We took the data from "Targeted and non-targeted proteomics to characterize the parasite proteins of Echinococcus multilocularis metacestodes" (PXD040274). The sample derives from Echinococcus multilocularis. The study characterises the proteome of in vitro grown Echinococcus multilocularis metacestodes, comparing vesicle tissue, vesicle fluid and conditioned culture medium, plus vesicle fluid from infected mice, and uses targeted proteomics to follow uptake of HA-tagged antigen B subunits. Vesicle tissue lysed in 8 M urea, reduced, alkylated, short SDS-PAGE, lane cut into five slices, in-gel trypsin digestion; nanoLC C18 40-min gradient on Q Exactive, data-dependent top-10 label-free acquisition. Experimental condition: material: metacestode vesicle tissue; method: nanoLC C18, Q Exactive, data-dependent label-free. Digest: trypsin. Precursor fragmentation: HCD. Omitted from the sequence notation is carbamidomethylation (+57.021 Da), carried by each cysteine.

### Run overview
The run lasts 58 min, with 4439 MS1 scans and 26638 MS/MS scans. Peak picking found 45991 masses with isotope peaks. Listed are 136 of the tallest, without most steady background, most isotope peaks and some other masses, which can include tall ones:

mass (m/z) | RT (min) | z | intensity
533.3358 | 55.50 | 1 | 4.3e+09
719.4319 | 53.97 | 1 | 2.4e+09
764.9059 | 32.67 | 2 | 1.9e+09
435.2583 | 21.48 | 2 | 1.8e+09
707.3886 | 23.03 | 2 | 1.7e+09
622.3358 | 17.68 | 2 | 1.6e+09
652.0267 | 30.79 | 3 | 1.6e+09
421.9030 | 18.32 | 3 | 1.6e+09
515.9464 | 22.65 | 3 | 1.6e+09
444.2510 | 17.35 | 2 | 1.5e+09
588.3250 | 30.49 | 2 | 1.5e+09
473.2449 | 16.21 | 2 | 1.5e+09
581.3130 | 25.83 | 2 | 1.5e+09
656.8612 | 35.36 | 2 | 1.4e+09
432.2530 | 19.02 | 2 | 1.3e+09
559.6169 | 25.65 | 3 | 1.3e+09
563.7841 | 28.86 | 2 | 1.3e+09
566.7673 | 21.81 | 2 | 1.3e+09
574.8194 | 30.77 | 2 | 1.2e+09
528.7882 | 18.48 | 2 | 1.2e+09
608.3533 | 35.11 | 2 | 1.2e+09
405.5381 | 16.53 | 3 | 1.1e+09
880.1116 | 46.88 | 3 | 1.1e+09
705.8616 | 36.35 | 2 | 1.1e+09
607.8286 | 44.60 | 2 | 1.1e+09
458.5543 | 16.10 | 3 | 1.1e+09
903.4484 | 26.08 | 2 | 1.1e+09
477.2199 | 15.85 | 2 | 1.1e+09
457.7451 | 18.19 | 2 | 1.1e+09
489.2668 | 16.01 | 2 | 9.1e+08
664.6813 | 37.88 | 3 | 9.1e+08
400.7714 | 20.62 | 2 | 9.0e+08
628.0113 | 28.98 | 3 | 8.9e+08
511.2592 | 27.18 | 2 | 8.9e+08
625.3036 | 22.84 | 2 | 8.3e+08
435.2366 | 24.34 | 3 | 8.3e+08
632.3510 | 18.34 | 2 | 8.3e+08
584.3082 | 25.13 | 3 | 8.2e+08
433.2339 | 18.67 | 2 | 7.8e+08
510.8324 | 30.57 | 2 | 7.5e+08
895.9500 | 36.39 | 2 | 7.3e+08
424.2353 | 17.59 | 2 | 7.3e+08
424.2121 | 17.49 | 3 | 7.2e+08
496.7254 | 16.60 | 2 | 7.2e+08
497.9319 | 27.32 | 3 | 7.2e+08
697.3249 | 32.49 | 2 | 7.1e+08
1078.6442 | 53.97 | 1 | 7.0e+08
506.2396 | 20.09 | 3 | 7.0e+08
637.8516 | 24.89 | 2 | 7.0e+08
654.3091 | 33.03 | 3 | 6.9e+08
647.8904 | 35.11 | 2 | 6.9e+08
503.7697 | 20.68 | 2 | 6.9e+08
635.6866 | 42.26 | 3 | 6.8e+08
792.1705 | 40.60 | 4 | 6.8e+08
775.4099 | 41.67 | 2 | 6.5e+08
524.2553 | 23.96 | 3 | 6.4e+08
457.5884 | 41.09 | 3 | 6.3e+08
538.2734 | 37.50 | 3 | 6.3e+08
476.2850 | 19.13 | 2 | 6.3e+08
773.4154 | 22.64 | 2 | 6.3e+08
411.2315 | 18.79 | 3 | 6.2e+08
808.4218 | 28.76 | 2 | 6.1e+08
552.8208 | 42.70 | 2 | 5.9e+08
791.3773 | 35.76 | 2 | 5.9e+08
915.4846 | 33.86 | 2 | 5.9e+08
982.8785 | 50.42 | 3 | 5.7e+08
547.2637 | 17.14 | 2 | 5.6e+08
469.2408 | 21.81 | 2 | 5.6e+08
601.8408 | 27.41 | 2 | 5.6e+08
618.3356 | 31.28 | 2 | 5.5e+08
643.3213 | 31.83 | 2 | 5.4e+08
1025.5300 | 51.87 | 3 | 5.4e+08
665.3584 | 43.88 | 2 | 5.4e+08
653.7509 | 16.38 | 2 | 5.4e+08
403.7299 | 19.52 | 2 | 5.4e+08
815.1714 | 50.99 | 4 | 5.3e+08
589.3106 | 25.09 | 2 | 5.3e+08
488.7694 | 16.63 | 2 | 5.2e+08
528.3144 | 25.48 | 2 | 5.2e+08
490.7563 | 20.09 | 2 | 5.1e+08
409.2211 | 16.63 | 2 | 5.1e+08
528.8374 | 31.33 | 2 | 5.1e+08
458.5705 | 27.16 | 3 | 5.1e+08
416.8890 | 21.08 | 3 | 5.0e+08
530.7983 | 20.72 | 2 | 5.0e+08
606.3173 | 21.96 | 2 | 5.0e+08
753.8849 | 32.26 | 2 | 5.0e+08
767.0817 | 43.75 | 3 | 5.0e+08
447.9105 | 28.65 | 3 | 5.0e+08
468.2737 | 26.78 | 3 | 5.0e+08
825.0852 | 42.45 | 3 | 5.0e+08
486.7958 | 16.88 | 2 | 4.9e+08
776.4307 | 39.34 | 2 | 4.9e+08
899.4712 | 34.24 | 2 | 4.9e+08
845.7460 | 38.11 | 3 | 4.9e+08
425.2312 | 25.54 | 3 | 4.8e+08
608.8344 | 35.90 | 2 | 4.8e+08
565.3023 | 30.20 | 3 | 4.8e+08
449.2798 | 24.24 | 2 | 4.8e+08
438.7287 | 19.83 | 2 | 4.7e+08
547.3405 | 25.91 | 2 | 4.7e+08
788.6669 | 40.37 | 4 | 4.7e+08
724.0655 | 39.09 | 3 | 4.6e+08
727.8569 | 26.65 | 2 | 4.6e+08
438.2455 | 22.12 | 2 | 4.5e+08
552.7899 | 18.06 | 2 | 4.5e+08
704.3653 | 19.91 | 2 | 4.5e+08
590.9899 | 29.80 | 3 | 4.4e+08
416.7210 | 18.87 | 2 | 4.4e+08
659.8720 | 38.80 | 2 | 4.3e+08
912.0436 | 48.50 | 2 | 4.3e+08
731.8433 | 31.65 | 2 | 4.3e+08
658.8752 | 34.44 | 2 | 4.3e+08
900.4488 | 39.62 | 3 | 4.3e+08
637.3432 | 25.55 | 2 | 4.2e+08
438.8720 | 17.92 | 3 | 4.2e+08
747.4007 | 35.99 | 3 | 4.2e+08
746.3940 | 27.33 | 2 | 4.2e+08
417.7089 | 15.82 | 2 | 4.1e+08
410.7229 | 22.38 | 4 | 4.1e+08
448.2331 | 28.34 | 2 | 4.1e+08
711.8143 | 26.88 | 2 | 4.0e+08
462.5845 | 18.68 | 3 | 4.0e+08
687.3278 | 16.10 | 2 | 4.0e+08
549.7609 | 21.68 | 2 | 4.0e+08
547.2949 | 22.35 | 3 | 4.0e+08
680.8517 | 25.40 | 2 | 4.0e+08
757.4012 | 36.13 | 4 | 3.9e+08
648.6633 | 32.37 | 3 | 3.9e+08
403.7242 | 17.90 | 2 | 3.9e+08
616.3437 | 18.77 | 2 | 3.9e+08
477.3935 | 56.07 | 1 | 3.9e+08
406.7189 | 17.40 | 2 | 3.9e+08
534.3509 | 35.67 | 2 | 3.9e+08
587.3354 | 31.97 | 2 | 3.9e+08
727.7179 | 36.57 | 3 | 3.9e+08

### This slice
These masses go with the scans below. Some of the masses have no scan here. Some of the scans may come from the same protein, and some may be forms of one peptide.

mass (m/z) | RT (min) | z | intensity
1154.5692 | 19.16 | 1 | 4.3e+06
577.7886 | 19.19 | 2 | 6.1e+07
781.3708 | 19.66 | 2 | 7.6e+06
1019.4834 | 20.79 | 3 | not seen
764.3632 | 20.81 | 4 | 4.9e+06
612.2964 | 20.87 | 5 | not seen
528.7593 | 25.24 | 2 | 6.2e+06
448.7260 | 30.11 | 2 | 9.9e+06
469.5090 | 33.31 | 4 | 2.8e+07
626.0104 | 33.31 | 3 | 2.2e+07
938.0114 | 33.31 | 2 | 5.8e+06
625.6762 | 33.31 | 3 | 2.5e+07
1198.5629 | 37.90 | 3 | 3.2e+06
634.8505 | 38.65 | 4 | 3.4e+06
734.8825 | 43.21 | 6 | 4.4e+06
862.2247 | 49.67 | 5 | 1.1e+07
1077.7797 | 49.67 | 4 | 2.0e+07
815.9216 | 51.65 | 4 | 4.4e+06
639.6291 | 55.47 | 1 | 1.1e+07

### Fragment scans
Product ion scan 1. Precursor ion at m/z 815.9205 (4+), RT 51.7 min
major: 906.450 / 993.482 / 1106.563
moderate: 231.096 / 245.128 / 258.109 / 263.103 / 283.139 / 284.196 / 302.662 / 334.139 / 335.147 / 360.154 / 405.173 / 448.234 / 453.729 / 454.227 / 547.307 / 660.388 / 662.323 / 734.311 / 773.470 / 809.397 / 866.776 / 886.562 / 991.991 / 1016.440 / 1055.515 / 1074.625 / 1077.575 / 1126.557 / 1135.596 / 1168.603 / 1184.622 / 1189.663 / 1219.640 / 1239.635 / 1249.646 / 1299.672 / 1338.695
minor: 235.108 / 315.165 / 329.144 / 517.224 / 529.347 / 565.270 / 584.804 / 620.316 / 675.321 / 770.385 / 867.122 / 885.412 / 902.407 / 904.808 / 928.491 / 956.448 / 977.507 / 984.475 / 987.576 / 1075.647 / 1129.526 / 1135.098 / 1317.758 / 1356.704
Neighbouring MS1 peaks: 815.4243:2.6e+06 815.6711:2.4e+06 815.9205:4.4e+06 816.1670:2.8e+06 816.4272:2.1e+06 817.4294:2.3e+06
ID: unidentified

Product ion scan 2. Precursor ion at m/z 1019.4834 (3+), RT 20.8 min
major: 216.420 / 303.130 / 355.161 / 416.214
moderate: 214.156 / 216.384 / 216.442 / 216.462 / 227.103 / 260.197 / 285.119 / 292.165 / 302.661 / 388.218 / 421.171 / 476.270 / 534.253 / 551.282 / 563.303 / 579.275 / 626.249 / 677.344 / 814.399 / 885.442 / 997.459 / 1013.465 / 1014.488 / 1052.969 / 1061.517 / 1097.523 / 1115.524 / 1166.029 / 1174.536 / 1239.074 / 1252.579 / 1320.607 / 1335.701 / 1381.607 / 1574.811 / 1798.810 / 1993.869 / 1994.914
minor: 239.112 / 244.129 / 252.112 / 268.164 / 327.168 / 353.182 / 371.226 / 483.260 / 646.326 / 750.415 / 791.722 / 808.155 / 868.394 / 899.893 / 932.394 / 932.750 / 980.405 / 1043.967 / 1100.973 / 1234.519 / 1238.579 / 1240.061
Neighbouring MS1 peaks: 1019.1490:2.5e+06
ID: SSQIYKPEQPVASEEEHTEAHNSSELK at M+2
How sure: very strong, 99%
Alternative assignments: nothing close
Source protein: Expressed conserved protein (EmuJ_001101300, A0A068YMG2)
Peaks accounted for: 260.197 = y2; 476.270 = y4; 563.303 = y5; 677.344 = y6; 814.399 = y7; 885.442 = y8; 1014.488 = y9; 1115.524 = y10; 1252.579 = y11; 997.459 = y18²⁺; 1174.536 = y21²⁺; 1238.579 = y22²⁺; 303.130 = b3; 416.214 = b4; 579.275 = b5; 1061.517 = b9; 371.226 = y3-H2O; 1097.523 = y10-H2O; 1052.969 = y19-NH3²⁺; 1166.029 = y21-NH3²⁺; 285.119 = b3-H2O; 388.218 = a4; 551.282 = a5; 227.103 = internal PE; 239.112 = internal HT; 268.164 = internal PVA; 292.165 = internal YK; 355.161 = internal PEQ; 1239.074 = y22²⁺ iso1

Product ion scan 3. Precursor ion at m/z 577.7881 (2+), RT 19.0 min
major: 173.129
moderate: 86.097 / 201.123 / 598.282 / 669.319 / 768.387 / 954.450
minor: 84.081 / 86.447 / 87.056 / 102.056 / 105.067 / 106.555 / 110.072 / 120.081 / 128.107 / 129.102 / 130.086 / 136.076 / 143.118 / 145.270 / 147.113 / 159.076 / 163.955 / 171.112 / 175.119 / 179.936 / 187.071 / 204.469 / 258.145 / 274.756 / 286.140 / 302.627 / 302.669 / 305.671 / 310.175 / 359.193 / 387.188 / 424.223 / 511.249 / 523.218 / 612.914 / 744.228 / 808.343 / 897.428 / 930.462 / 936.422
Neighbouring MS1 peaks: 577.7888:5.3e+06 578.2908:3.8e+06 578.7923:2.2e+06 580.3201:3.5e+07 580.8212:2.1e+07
ID: SIGEVASSNYK
How sure: very strong, 99%
Alternative assignments: nothing close
Source protein: Ng dimethylarginine dimethylaminohydrolase (EmuJ_000423300, A0A068Y1Q5)
Peaks accounted for: 147.113 = y1; 310.175 = y2; 424.223 = y3; 511.249 = y4; 598.282 = y5; 669.319 = y6; 768.387 = y7; 897.428 = y8; 954.450 = y9; 201.123 = b2; 258.145 = b3; 387.188 = b4; 129.102 = y1-H2O; 130.086 = y1-NH3; 173.129 = a2; 359.193 = a4; 143.118 = internal IG-CO; 159.076 = internal AS; 171.112 = internal IG; 187.071 = internal GE; 286.140 = internal GEV; 84.081 = K-NH3 immonium; 86.097 = L/I immonium; 87.056 = N immonium; 102.056 = E immonium; 136.076 = Y immonium

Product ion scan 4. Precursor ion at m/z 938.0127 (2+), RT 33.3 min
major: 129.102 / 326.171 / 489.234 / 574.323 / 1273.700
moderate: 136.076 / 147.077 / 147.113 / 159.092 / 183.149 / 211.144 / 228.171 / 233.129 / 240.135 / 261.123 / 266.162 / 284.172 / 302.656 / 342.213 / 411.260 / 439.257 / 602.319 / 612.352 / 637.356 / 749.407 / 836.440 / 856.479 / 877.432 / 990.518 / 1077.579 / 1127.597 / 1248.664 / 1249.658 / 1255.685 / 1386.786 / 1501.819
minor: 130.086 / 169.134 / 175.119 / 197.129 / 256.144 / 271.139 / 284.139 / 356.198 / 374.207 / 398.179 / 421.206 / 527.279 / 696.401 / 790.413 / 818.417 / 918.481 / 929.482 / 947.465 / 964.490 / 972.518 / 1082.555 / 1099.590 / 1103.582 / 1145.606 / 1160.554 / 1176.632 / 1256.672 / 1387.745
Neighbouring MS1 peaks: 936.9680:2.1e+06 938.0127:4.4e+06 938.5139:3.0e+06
ID: YPLDLPVLQSHGASLHK
How sure: very strong, 99%
Alternative assignments: nothing close
Source protein: Ng dimethylarginine dimethylaminohydrolase (EmuJ_000423300, A0A068Y1Q5)
Peaks accounted for: 147.113 = y1; 284.172 = y2; 612.352 = y6; 749.407 = y7; 836.440 = y8; 964.490 = y9; 1077.579 = y10; 1273.700 = y12; 637.356 = y12²⁺; 1386.786 = y13; 1501.819 = y14; 856.479 = y16²⁺; 261.123 = b2; 374.207 = b3; 489.234 = b4; 602.319 = b5; 129.102 = y1-H2O; 130.086 = y1-NH3; 266.162 = y2-H2O; 947.465 = y9-NH3; 1255.685 = y12-H2O; 1256.672 = y12-NH3; 356.198 = b3-H2O; 233.129 = a2; 574.323 = a5; 169.134 = internal PV-CO; 183.149 = internal PL-CO; 197.129 = internal PV; 211.144 = internal PL; 326.171 = internal PLD; 439.257 = internal PLDL; 136.076 = Y immonium

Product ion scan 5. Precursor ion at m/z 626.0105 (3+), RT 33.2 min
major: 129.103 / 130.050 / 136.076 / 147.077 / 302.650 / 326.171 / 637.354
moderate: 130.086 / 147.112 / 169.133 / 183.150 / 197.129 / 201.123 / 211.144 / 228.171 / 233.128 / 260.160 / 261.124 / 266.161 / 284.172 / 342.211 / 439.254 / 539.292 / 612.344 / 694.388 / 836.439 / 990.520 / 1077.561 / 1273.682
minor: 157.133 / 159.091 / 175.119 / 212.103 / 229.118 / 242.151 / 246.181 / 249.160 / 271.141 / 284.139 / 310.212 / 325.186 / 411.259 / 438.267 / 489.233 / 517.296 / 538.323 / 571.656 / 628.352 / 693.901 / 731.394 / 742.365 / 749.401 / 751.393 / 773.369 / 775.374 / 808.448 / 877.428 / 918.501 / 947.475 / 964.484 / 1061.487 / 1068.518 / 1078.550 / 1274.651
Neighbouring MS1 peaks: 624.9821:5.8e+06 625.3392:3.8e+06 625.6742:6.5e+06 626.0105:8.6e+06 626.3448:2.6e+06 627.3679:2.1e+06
ID: YPLDLPVLQSHGASLHK at M+1
How sure: very strong, 99%
Alternative assignments: nothing close
Source protein: Ng dimethylarginine dimethylaminohydrolase (EmuJ_000423300, A0A068Y1Q5)
Peaks accounted for: 147.112 = y1; 284.172 = y2; 612.344 = y6; 749.401 = y7; 836.439 = y8; 964.484 = y9; 1077.561 = y10; 539.292 = y10²⁺; 1273.682 = y12; 637.354 = y12²⁺; 693.901 = y13²⁺; 261.124 = b2; 489.233 = b4; 129.103 = y1-H2O; 130.086 = y1-NH3; 266.161 = y2-H2O; 731.394 = y7-H2O; 947.475 = y9-NH3; 628.352 = y12-H2O²⁺; 233.128 = a2; 310.212 = internal LPV; 326.171 = internal PLD; 438.267 = internal PVLQ; 439.254 = internal PLDL; 136.076 = Y immonium

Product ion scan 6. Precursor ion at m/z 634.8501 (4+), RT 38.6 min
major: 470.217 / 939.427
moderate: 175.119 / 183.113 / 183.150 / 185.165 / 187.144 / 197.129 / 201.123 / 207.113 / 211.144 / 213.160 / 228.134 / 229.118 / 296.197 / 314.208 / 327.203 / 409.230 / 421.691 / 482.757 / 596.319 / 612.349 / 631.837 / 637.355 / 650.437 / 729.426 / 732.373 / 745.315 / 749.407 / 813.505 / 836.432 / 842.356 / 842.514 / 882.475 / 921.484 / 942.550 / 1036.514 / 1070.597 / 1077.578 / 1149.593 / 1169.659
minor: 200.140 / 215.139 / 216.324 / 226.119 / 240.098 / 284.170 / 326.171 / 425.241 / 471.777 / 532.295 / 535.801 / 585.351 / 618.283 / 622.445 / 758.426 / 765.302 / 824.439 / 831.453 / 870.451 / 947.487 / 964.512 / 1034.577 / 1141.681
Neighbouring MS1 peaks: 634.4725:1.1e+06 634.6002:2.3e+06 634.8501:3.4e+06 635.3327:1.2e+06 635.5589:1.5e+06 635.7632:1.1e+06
ID: IDYLRYPLDLPVLQSHGASLHK at M+1
How sure: very strong, 99%
Alternative assignments: nothing close
Source protein: Ng dimethylarginine dimethylaminohydrolase (EmuJ_000423300, A0A068Y1Q5)
Peaks accounted for: 284.170 = y2; 612.349 = y6; 749.407 = y7; 836.432 = y8; 964.512 = y9; 482.757 = y9²⁺; 1077.578 = y10; 637.355 = y12²⁺; 425.241 = y12³⁺; 229.118 = b2; 824.439 = b6; 921.484 = b7; 1034.577 = b8; 1149.593 = b9; 631.837 = b10²⁺; 732.373 = y7-NH3; 947.487 = y9-NH3; 201.123 = a2; 326.171 = internal PLD; 596.319 = internal YLRY

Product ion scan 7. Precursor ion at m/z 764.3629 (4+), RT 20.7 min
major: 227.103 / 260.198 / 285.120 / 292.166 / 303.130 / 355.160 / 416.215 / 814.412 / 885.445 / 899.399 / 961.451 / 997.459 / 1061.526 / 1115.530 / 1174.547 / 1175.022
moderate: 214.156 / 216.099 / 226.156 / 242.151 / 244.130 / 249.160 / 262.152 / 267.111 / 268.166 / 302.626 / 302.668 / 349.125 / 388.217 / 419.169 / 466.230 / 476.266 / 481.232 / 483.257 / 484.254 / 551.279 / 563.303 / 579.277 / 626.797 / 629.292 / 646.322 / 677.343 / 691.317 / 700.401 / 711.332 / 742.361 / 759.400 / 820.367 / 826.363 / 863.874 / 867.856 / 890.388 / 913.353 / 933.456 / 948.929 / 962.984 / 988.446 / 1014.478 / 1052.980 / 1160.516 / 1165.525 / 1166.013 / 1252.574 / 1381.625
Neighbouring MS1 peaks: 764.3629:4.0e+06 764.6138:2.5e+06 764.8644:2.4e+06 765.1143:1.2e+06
ID: SSQIYKPEQPVASEEEHTEAHNSSELK
How sure: very strong, 99%
Alternative assignments: nothing close
Source protein: Expressed conserved protein (EmuJ_001101300, A0A068YMG2)
Peaks accounted for: 260.198 = y2; 476.266 = y4; 563.303 = y5; 677.343 = y6; 814.412 = y7; 885.445 = y8; 1014.478 = y9; 1115.530 = y10; 1252.574 = y11; 626.797 = y11²⁺; 1381.625 = y12; 691.317 = y12²⁺; 820.367 = y14²⁺; 863.874 = y15²⁺; 899.399 = y16²⁺; 948.929 = y17²⁺; 997.459 = y18²⁺; 1174.547 = y21²⁺; 303.130 = b3; 416.215 = b4; 579.277 = b5; 933.456 = b8; 1061.526 = b9; 890.388 = y16-H2O²⁺; 988.446 = y18-H2O²⁺; 1052.980 = y19-NH3²⁺; 1165.525 = y21-H2O²⁺; 1166.013 = y21-NH3²⁺; 285.120 = b3-H2O; 961.451 = b17-H2O²⁺; 388.217 = a4; 551.279 = a5; 214.156 = internal QI-CO; 216.099 = internal SQ; 226.156 = internal KP; 227.103 = internal PE; 242.151 = internal QI; 267.111 = internal EH; 268.166 = internal PVA; 292.166 = internal YK; 355.160 = internal PEQ; 483.257 = internal KPEQ

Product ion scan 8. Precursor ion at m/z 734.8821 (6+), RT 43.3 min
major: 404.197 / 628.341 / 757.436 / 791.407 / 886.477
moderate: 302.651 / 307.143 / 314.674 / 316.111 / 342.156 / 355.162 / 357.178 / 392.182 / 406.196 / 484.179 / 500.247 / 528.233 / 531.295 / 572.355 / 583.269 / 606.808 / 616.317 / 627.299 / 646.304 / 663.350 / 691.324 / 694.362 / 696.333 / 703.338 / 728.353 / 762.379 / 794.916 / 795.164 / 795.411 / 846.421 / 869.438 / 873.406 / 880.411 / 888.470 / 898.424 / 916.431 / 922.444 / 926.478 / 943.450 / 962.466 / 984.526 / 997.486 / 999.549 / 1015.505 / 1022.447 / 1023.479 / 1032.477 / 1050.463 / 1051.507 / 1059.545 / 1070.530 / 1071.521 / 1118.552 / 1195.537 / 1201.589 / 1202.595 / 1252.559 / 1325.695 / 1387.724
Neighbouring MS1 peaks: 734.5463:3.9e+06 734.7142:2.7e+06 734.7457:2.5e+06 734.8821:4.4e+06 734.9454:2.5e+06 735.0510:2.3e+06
ID: GFHWVTTSVPLPEGAIDIHELHLPMHVGLVETGKGEIPCK at M+3
How sure: strong, 90%
Alternative assignments: nothing close
Source protein: Expressed conserved protein (EmuJ_001101300, A0A068YMG2)
Peaks accounted for: 307.143 = y2; 404.197 = y3; 703.338 = y6; 888.470 = y8; 1118.552 = y10; 1387.724 = y13; 694.362 = y13²⁺; 926.478 = y17²⁺; 1059.545 = y29³⁺; 342.156 = b3; 528.233 = b4; 627.299 = b5; 728.353 = b6; 916.431 = b8; 1015.505 = b9; 500.247 = y4-NH3; 869.438 = y16-NH3²⁺; 406.196 = b7-H2O²⁺; 898.424 = b8-H2O; 997.486 = b9-H2O; 355.162 = internal PEGA; 357.178 = internal GAID; 583.269 = internal PEGAID

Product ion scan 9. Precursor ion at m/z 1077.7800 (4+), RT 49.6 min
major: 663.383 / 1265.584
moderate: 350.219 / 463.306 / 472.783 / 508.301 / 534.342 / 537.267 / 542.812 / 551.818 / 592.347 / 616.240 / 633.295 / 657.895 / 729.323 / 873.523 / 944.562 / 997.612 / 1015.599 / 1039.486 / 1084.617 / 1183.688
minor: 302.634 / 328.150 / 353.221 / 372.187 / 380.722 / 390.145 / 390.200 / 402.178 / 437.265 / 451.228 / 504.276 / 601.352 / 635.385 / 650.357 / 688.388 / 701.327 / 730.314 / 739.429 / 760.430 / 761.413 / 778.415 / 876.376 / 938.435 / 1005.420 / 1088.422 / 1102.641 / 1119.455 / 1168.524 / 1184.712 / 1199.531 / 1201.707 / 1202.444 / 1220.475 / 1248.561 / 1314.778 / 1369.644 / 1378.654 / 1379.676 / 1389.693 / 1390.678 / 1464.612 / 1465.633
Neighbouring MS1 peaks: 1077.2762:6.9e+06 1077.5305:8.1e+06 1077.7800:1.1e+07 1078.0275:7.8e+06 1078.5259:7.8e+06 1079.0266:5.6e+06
ID: VLHLAEPIAASVLYVNGCLMHYDQTMIPETCQIFENK at M+3
How sure: moderate, 80%
Alternative assignments: VLHLAEPIAASVLYVN(+0.98)GCLMHYDQTMIPETCQIFENK at M+2 (very weak, 15%)
Source protein: Ng dimethylarginine dimethylaminohydrolase (EmuJ_000423300, A0A068Y1Q5)
Peaks accounted for, assuming the first: 390.200 = y3; 537.267 = y4; 650.357 = y5; 778.415 = y6; 938.435 = y7; 1039.486 = y8; 1168.524 = y9; 1265.584 = y10; 633.295 = y10²⁺; 1378.654 = y11; 350.219 = b3; 463.306 = b4; 534.342 = b5; 663.383 = b6; 760.430 = b7; 380.722 = b7²⁺; 873.523 = b8; 437.265 = b8²⁺; 944.562 = b9; 472.783 = b9²⁺; 1015.599 = b10; 508.301 = b10²⁺; 1102.641 = b11; 551.818 = b11²⁺; 1201.707 = b12; 601.352 = b12²⁺; 1314.778 = b13; 657.895 = b13²⁺; 739.429 = b14²⁺; 372.187 = y3-H2O; 1248.561 = y10-NH3; 1084.617 = b11-H2O; 542.812 = b11-H2O²⁺; 1183.688 = b12-H2O; 592.347 = b12-H2O²⁺; 1389.693 = b25-H2O²⁺; 635.385 = a6; 328.150 = internal PET; 353.221 = internal PIAA; 390.145 = internal TCQ; 451.228 = internal HLAE; 616.240 = internal PETCQ; 729.323 = internal PETCQI

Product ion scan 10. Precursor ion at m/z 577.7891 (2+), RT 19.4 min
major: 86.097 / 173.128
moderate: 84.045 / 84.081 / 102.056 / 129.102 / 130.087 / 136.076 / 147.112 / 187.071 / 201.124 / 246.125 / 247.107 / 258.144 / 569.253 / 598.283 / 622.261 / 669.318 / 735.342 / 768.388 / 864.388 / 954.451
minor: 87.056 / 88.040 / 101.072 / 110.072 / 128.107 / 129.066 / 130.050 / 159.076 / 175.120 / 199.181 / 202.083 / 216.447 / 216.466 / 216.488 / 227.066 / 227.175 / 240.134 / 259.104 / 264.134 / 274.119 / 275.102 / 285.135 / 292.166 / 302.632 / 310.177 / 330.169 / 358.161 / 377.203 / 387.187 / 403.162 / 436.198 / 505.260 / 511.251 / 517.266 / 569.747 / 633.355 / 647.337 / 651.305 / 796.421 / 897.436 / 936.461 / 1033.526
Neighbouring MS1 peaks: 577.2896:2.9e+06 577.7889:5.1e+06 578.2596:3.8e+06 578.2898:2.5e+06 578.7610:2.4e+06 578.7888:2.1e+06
The same precursor as scan 3 and at about the same time. The peaks in common include scan 3's y1, y2, y4, y5, y6, y7, y8 and y9.
ID: SIGEVASSNYK
How sure: very strong, 99%
Alternative assignments: nothing close
Source protein: Ng dimethylarginine dimethylaminohydrolase (EmuJ_000423300, A0A068Y1Q5)
Peaks accounted for: 147.112 = y1; 310.177 = y2; 511.251 = y4; 598.283 = y5; 669.318 = y6; 768.388 = y7; 897.436 = y8; 954.451 = y9; 201.124 = b2; 258.144 = b3; 387.187 = b4; 129.102 = y1-H2O; 130.087 = y1-NH3; 292.166 = y2-H2O; 651.305 = y6-H2O; 240.134 = b3-H2O; 173.128 = a2; 159.076 = internal AS; 187.071 = internal GE; 202.083 = internal SN; 84.045 = E-H2O immonium; 84.081 = K-NH3 immonium; 86.097 = L/I immonium; 87.056 = N immonium; 102.056 = E immonium; 136.076 = Y immonium

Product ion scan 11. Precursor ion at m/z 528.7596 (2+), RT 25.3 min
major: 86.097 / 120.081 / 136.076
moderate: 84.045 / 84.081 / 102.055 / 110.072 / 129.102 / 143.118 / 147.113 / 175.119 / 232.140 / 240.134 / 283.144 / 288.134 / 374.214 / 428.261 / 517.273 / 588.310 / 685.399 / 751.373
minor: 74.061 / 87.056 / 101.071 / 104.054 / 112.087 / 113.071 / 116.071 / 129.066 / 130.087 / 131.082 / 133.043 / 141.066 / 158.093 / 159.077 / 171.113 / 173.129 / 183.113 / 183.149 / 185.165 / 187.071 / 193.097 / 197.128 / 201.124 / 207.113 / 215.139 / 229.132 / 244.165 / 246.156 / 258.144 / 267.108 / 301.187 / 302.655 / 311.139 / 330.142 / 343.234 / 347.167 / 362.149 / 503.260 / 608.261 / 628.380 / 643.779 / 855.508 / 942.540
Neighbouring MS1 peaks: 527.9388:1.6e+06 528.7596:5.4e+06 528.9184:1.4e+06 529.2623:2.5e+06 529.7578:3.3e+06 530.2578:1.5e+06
ID: GTFYAGIDGR
How sure: very strong, 99%
Alternative assignments: nothing close
Source protein: Expressed conserved protein (EmuJ_001101300, A0A068YMG2)
Peaks accounted for: 175.119 = y1; 232.140 = y2; 347.167 = y3; 517.273 = y5; 588.310 = y6; 751.373 = y7; 159.077 = b2; 158.093 = y1-NH3; 330.142 = y3-NH3; 141.066 = b2-H2O; 288.134 = b3-H2O; 131.082 = a2; 101.071 = internal AG-CO; 129.066 = internal AG; 143.118 = internal GI-CO; 171.113 = internal GI; 283.144 = internal FY-CO; 311.139 = internal FY; 74.061 = T immonium; 86.097 = L/I immonium; 112.087 = R-NH3 immonium; 120.081 = F immonium; 136.076 = Y immonium
Probable co-eluting peptide: ISGIGTVPVGR (2+), giving 201.124 = b2; 258.144 = b3; 428.261 = y4; 628.380 = y6; 685.399 = y7; 855.508 = y9; 942.540 = y10

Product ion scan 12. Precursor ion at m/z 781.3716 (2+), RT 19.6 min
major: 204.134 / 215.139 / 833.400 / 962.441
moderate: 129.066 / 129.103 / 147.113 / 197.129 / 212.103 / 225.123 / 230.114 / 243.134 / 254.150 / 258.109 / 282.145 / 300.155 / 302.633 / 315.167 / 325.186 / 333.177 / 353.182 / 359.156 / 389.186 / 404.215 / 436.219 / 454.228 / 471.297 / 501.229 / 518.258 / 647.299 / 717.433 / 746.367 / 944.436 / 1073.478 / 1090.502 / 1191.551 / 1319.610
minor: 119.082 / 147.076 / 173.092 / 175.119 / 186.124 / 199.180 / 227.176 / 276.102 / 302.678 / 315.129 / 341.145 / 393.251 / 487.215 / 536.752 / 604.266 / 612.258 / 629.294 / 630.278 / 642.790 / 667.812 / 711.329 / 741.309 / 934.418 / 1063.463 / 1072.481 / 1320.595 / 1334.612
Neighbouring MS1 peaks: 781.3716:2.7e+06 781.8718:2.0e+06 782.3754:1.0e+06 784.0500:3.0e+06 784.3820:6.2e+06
ID: EIGATQESVENAEGK
How sure: very strong, 99%
Alternative assignments: nothing close
Source protein: Expressed conserved protein (EmuJ_001101300, A0A068YMG2)
Peaks accounted for: 147.113 = y1; 204.134 = y2; 333.177 = y3; 404.215 = y4; 518.258 = y5; 647.299 = y6; 746.367 = y7; 833.400 = y8; 962.441 = y9; 1090.502 = y10; 1191.551 = y11; 1319.610 = y13; 243.134 = b2; 300.155 = b3; 129.103 = y1-H2O; 186.124 = y2-H2O; 315.167 = y3-H2O; 501.229 = y5-NH3; 629.294 = y6-H2O; 630.278 = y6-NH3; 944.436 = y9-H2O; 1072.481 = y10-H2O; 1073.478 = y10-NH3; 536.752 = y10-H2O²⁺; 225.123 = b2-H2O; 282.145 = b3-H2O; 353.182 = b4-H2O; 454.228 = b5-H2O; 711.329 = b7-H2O; 215.139 = a2; 129.066 = internal GA; 173.092 = internal AT; 212.103 = internal TQ-H2O; 230.114 = internal TQ; 258.109 = internal QE; 315.129 = internal ENA; 341.145 = internal TQE-H2O; 359.156 = internal TQE

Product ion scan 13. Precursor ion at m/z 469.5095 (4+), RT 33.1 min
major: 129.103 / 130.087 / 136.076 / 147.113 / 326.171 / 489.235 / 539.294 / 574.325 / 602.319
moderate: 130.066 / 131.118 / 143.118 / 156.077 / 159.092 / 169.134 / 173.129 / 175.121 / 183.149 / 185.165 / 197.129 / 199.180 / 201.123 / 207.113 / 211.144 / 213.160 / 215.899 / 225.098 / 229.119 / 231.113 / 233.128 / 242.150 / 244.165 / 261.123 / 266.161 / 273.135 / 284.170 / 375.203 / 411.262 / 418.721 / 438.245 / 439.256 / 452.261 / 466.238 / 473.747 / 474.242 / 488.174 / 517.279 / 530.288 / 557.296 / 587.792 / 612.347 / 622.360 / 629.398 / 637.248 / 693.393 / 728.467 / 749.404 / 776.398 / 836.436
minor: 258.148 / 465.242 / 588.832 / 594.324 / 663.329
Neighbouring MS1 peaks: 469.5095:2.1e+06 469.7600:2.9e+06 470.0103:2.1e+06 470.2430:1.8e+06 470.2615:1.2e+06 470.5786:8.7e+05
Same neutral mass as scan 4, in a different charge state and at about the same time. Recurring here: that scan's b2, b4, b5, y1, y2, y6, y7 and y8.
ID: YPLDLPVLQSHGASLHK
How sure: very strong, 99%
Alternative assignments: nothing close
Source protein: Ng dimethylarginine dimethylaminohydrolase (EmuJ_000423300, A0A068Y1Q5)
Peaks accounted for: 147.113 = y1; 284.170 = y2; 612.347 = y6; 749.404 = y7; 375.203 = y7²⁺; 836.436 = y8; 418.721 = y8²⁺; 539.294 = y10²⁺; 588.832 = y11²⁺; 261.123 = b2; 489.235 = b4; 602.319 = b5; 129.103 = y1-H2O; 130.087 = y1-NH3; 266.161 = y2-H2O; 473.747 = y9-H2O²⁺; 474.242 = y9-NH3²⁺; 530.288 = y10-H2O²⁺; 233.128 = a2; 574.325 = a5; 326.171 = internal PLD; 439.256 = internal PLDL; 466.238 = internal LQSH; 136.076 = Y immonium

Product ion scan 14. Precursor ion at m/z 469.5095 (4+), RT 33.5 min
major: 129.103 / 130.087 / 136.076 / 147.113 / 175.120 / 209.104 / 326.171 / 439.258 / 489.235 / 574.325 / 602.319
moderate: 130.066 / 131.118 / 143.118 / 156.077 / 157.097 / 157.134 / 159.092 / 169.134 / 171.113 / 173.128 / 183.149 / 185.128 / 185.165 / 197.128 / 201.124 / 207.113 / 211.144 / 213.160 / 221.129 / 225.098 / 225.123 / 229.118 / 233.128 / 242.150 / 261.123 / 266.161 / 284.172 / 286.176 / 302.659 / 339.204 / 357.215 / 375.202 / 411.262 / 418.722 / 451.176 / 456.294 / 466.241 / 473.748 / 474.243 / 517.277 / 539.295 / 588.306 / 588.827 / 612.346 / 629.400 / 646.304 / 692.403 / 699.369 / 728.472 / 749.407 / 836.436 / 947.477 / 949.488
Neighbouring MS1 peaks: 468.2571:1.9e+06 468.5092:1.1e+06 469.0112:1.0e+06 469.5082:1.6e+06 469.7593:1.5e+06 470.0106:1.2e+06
Same precursor as scan 13 and at about the same time. Shared peaks include scan 13's y1, y2, y6, y7, y8, y8²⁺, y10²⁺ and y11²⁺.
ID: YPLDLPVLQSHGASLHK
How sure: very strong, 99%
Alternative assignments: nothing close
Source protein: Ng dimethylarginine dimethylaminohydrolase (EmuJ_000423300, A0A068Y1Q5)
Peaks accounted for: 147.113 = y1; 284.172 = y2; 612.346 = y6; 749.407 = y7; 836.436 = y8; 418.722 = y8²⁺; 539.295 = y10²⁺; 588.827 = y11²⁺; 261.123 = b2; 489.235 = b4; 602.319 = b5; 699.369 = b6; 129.103 = y1-H2O; 130.087 = y1-NH3; 266.161 = y2-H2O; 947.477 = y9-NH3; 473.748 = y9-H2O²⁺; 474.243 = y9-NH3²⁺; 233.128 = a2; 574.325 = a5; 326.171 = internal PLD; 439.258 = internal PLDL; 466.241 = internal LQSH; 136.076 = Y immonium

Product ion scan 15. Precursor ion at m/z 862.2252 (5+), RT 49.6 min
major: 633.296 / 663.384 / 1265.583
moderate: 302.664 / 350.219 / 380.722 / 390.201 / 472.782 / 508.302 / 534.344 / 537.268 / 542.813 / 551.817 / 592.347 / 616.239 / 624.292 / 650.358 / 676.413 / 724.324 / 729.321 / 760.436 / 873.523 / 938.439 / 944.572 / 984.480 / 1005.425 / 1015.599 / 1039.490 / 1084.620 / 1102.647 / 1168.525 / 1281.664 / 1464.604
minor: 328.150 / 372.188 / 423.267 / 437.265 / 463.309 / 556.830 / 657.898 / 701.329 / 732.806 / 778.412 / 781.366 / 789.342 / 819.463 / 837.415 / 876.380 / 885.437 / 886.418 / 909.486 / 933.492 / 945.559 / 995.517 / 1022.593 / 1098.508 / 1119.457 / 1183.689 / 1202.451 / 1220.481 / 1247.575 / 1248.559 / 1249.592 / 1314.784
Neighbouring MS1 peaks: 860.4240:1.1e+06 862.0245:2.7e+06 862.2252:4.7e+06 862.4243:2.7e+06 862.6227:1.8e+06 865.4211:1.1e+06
ID: VLHLAEPIAASVLYVNGCLMHYDQTMIPETCQIFENK at M+2
How sure: moderate, 80%
Alternative assignments: VLHLAEPIAASVLYVN(+0.98)GCLMHYDQTMIPETCQIFENK at M+1 (very weak, 15%)
Source protein: Ng dimethylarginine dimethylaminohydrolase (EmuJ_000423300, A0A068Y1Q5)
Peaks accounted for, assuming the first: 390.201 = y3; 537.268 = y4; 650.358 = y5; 778.412 = y6; 938.439 = y7; 1039.490 = y8; 1168.525 = y9; 1265.583 = y10; 633.296 = y10²⁺; 350.219 = b3; 463.309 = b4; 534.344 = b5; 663.384 = b6; 760.436 = b7; 380.722 = b7²⁺; 873.523 = b8; 437.265 = b8²⁺; 944.572 = b9; 472.782 = b9²⁺; 1015.599 = b10; 508.302 = b10²⁺; 551.817 = b11²⁺; 1314.784 = b13; 657.898 = b13²⁺; 372.188 = y3-H2O; 1247.575 = y10-H2O; 1248.559 = y10-NH3; 624.292 = y10-H2O²⁺; 1084.620 = b11-H2O; 542.813 = b11-H2O²⁺; 1183.689 = b12-H2O; 592.347 = b12-H2O²⁺; 328.150 = internal PET; 616.239 = internal PETCQ; 729.321 = internal PETCQI

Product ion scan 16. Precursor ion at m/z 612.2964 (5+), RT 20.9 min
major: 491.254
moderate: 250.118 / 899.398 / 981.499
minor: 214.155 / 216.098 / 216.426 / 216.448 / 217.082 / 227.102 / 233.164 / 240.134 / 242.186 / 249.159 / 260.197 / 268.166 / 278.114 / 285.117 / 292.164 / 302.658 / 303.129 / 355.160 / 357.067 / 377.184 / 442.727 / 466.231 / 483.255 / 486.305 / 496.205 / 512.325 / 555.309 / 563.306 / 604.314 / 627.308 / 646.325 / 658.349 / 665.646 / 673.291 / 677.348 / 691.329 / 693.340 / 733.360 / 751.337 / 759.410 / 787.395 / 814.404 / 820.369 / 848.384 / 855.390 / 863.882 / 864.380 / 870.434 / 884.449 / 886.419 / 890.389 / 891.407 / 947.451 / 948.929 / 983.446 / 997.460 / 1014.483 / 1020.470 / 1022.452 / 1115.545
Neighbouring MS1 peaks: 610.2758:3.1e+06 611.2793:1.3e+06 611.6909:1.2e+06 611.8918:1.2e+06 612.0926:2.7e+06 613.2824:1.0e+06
ID: SSQIYKPEQPVASEEEHTEAHNSSELK at M+3
How sure: very strong, 98%
Alternative assignments: nothing close
Source protein: Expressed conserved protein (EmuJ_001101300, A0A068YMG2)
Peaks accounted for: 260.197 = y2; 563.306 = y5; 677.348 = y6; 814.404 = y7; 1014.483 = y9; 1115.545 = y10; 691.329 = y12²⁺; 820.369 = y14²⁺; 863.882 = y15²⁺; 899.398 = y16²⁺; 948.929 = y17²⁺; 997.460 = y18²⁺; 303.129 = b3; 242.186 = y2-H2O; 890.389 = y16-H2O²⁺; 285.117 = b3-H2O; 787.395 = b7-NH3; 864.380 = y15²⁺ iso1

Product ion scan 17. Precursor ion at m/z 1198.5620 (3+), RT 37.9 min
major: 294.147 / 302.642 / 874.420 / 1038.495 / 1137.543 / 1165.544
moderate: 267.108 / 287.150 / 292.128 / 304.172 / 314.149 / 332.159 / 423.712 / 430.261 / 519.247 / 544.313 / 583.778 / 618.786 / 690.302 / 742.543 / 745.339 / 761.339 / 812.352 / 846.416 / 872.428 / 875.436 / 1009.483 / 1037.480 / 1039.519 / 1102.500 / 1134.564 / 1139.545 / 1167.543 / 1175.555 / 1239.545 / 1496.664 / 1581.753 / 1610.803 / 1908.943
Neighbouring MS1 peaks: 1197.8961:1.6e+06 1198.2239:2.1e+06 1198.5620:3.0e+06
ID: none found

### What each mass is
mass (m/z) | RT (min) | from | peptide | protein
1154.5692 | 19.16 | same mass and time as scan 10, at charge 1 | SIGEVASSNYK | Ng dimethylarginine dimethylaminohydrolase (A0A068Y1Q5)
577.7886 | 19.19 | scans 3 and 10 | SIGEVASSNYK | Ng dimethylarginine dimethylaminohydrolase (A0A068Y1Q5)
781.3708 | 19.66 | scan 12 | EIGATQESVENAEGK | Expressed conserved protein (A0A068YMG2)
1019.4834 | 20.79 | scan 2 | SSQIYKPEQPVASEEEHTEAHNSSELK at M+2 | Expressed conserved protein (A0A068YMG2)
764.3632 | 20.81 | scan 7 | SSQIYKPEQPVASEEEHTEAHNSSELK | Expressed conserved protein (A0A068YMG2)
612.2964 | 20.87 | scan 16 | SSQIYKPEQPVASEEEHTEAHNSSELK at M+3 | Expressed conserved protein (A0A068YMG2)
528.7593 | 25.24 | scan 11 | GTFYAGIDGR | Expressed conserved protein (A0A068YMG2)
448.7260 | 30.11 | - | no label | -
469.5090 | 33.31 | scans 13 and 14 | YPLDLPVLQSHGASLHK | Ng dimethylarginine dimethylaminohydrolase (A0A068Y1Q5)
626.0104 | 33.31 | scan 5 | YPLDLPVLQSHGASLHK at M+1 | Ng dimethylarginine dimethylaminohydrolase (A0A068Y1Q5)
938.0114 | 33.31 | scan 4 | YPLDLPVLQSHGASLHK | Ng dimethylarginine dimethylaminohydrolase (A0A068Y1Q5)
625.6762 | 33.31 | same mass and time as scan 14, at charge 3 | YPLDLPVLQSHGASLHK | Ng dimethylarginine dimethylaminohydrolase (A0A068Y1Q5)
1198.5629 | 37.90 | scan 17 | no label | -
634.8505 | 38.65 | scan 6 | IDYLRYPLDLPVLQSHGASLHK at M+1 | Ng dimethylarginine dimethylaminohydrolase (A0A068Y1Q5)
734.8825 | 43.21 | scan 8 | GFHWVTTSVPLPEGAIDIHELHLPMHVGLVETGKGEIPCK at M+3 | Expressed conserved protein (A0A068YMG2)
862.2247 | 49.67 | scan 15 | VLHLAEPIAASVLYVNGCLMHYDQTMIPETCQIFENK at M+2 (uncertain) | Ng dimethylarginine dimethylaminohydrolase (A0A068Y1Q5)
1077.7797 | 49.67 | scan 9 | VLHLAEPIAASVLYVNGCLMHYDQTMIPETCQIFENK at M+3 (uncertain) | Ng dimethylarginine dimethylaminohydrolase (A0A068Y1Q5)
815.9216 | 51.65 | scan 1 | no label | -
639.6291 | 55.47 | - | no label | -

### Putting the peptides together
- Scans 2, 7, 8, 11, 12 and 16: 4 peptides of Expressed conserved protein (EmuJ_001101300, A0A068YMG2). These scans cover residues 489-530, 537-576 and 582-591 of its 694 residues.
- Scans 3, 4, 5, 6, 9, 10, 13, 14 and 15: 4 peptides of Ng dimethylarginine dimethylaminohydrolase (EmuJ_000423300, A0A068Y1Q5). These scans cover residues 183-252 of its 315 residues.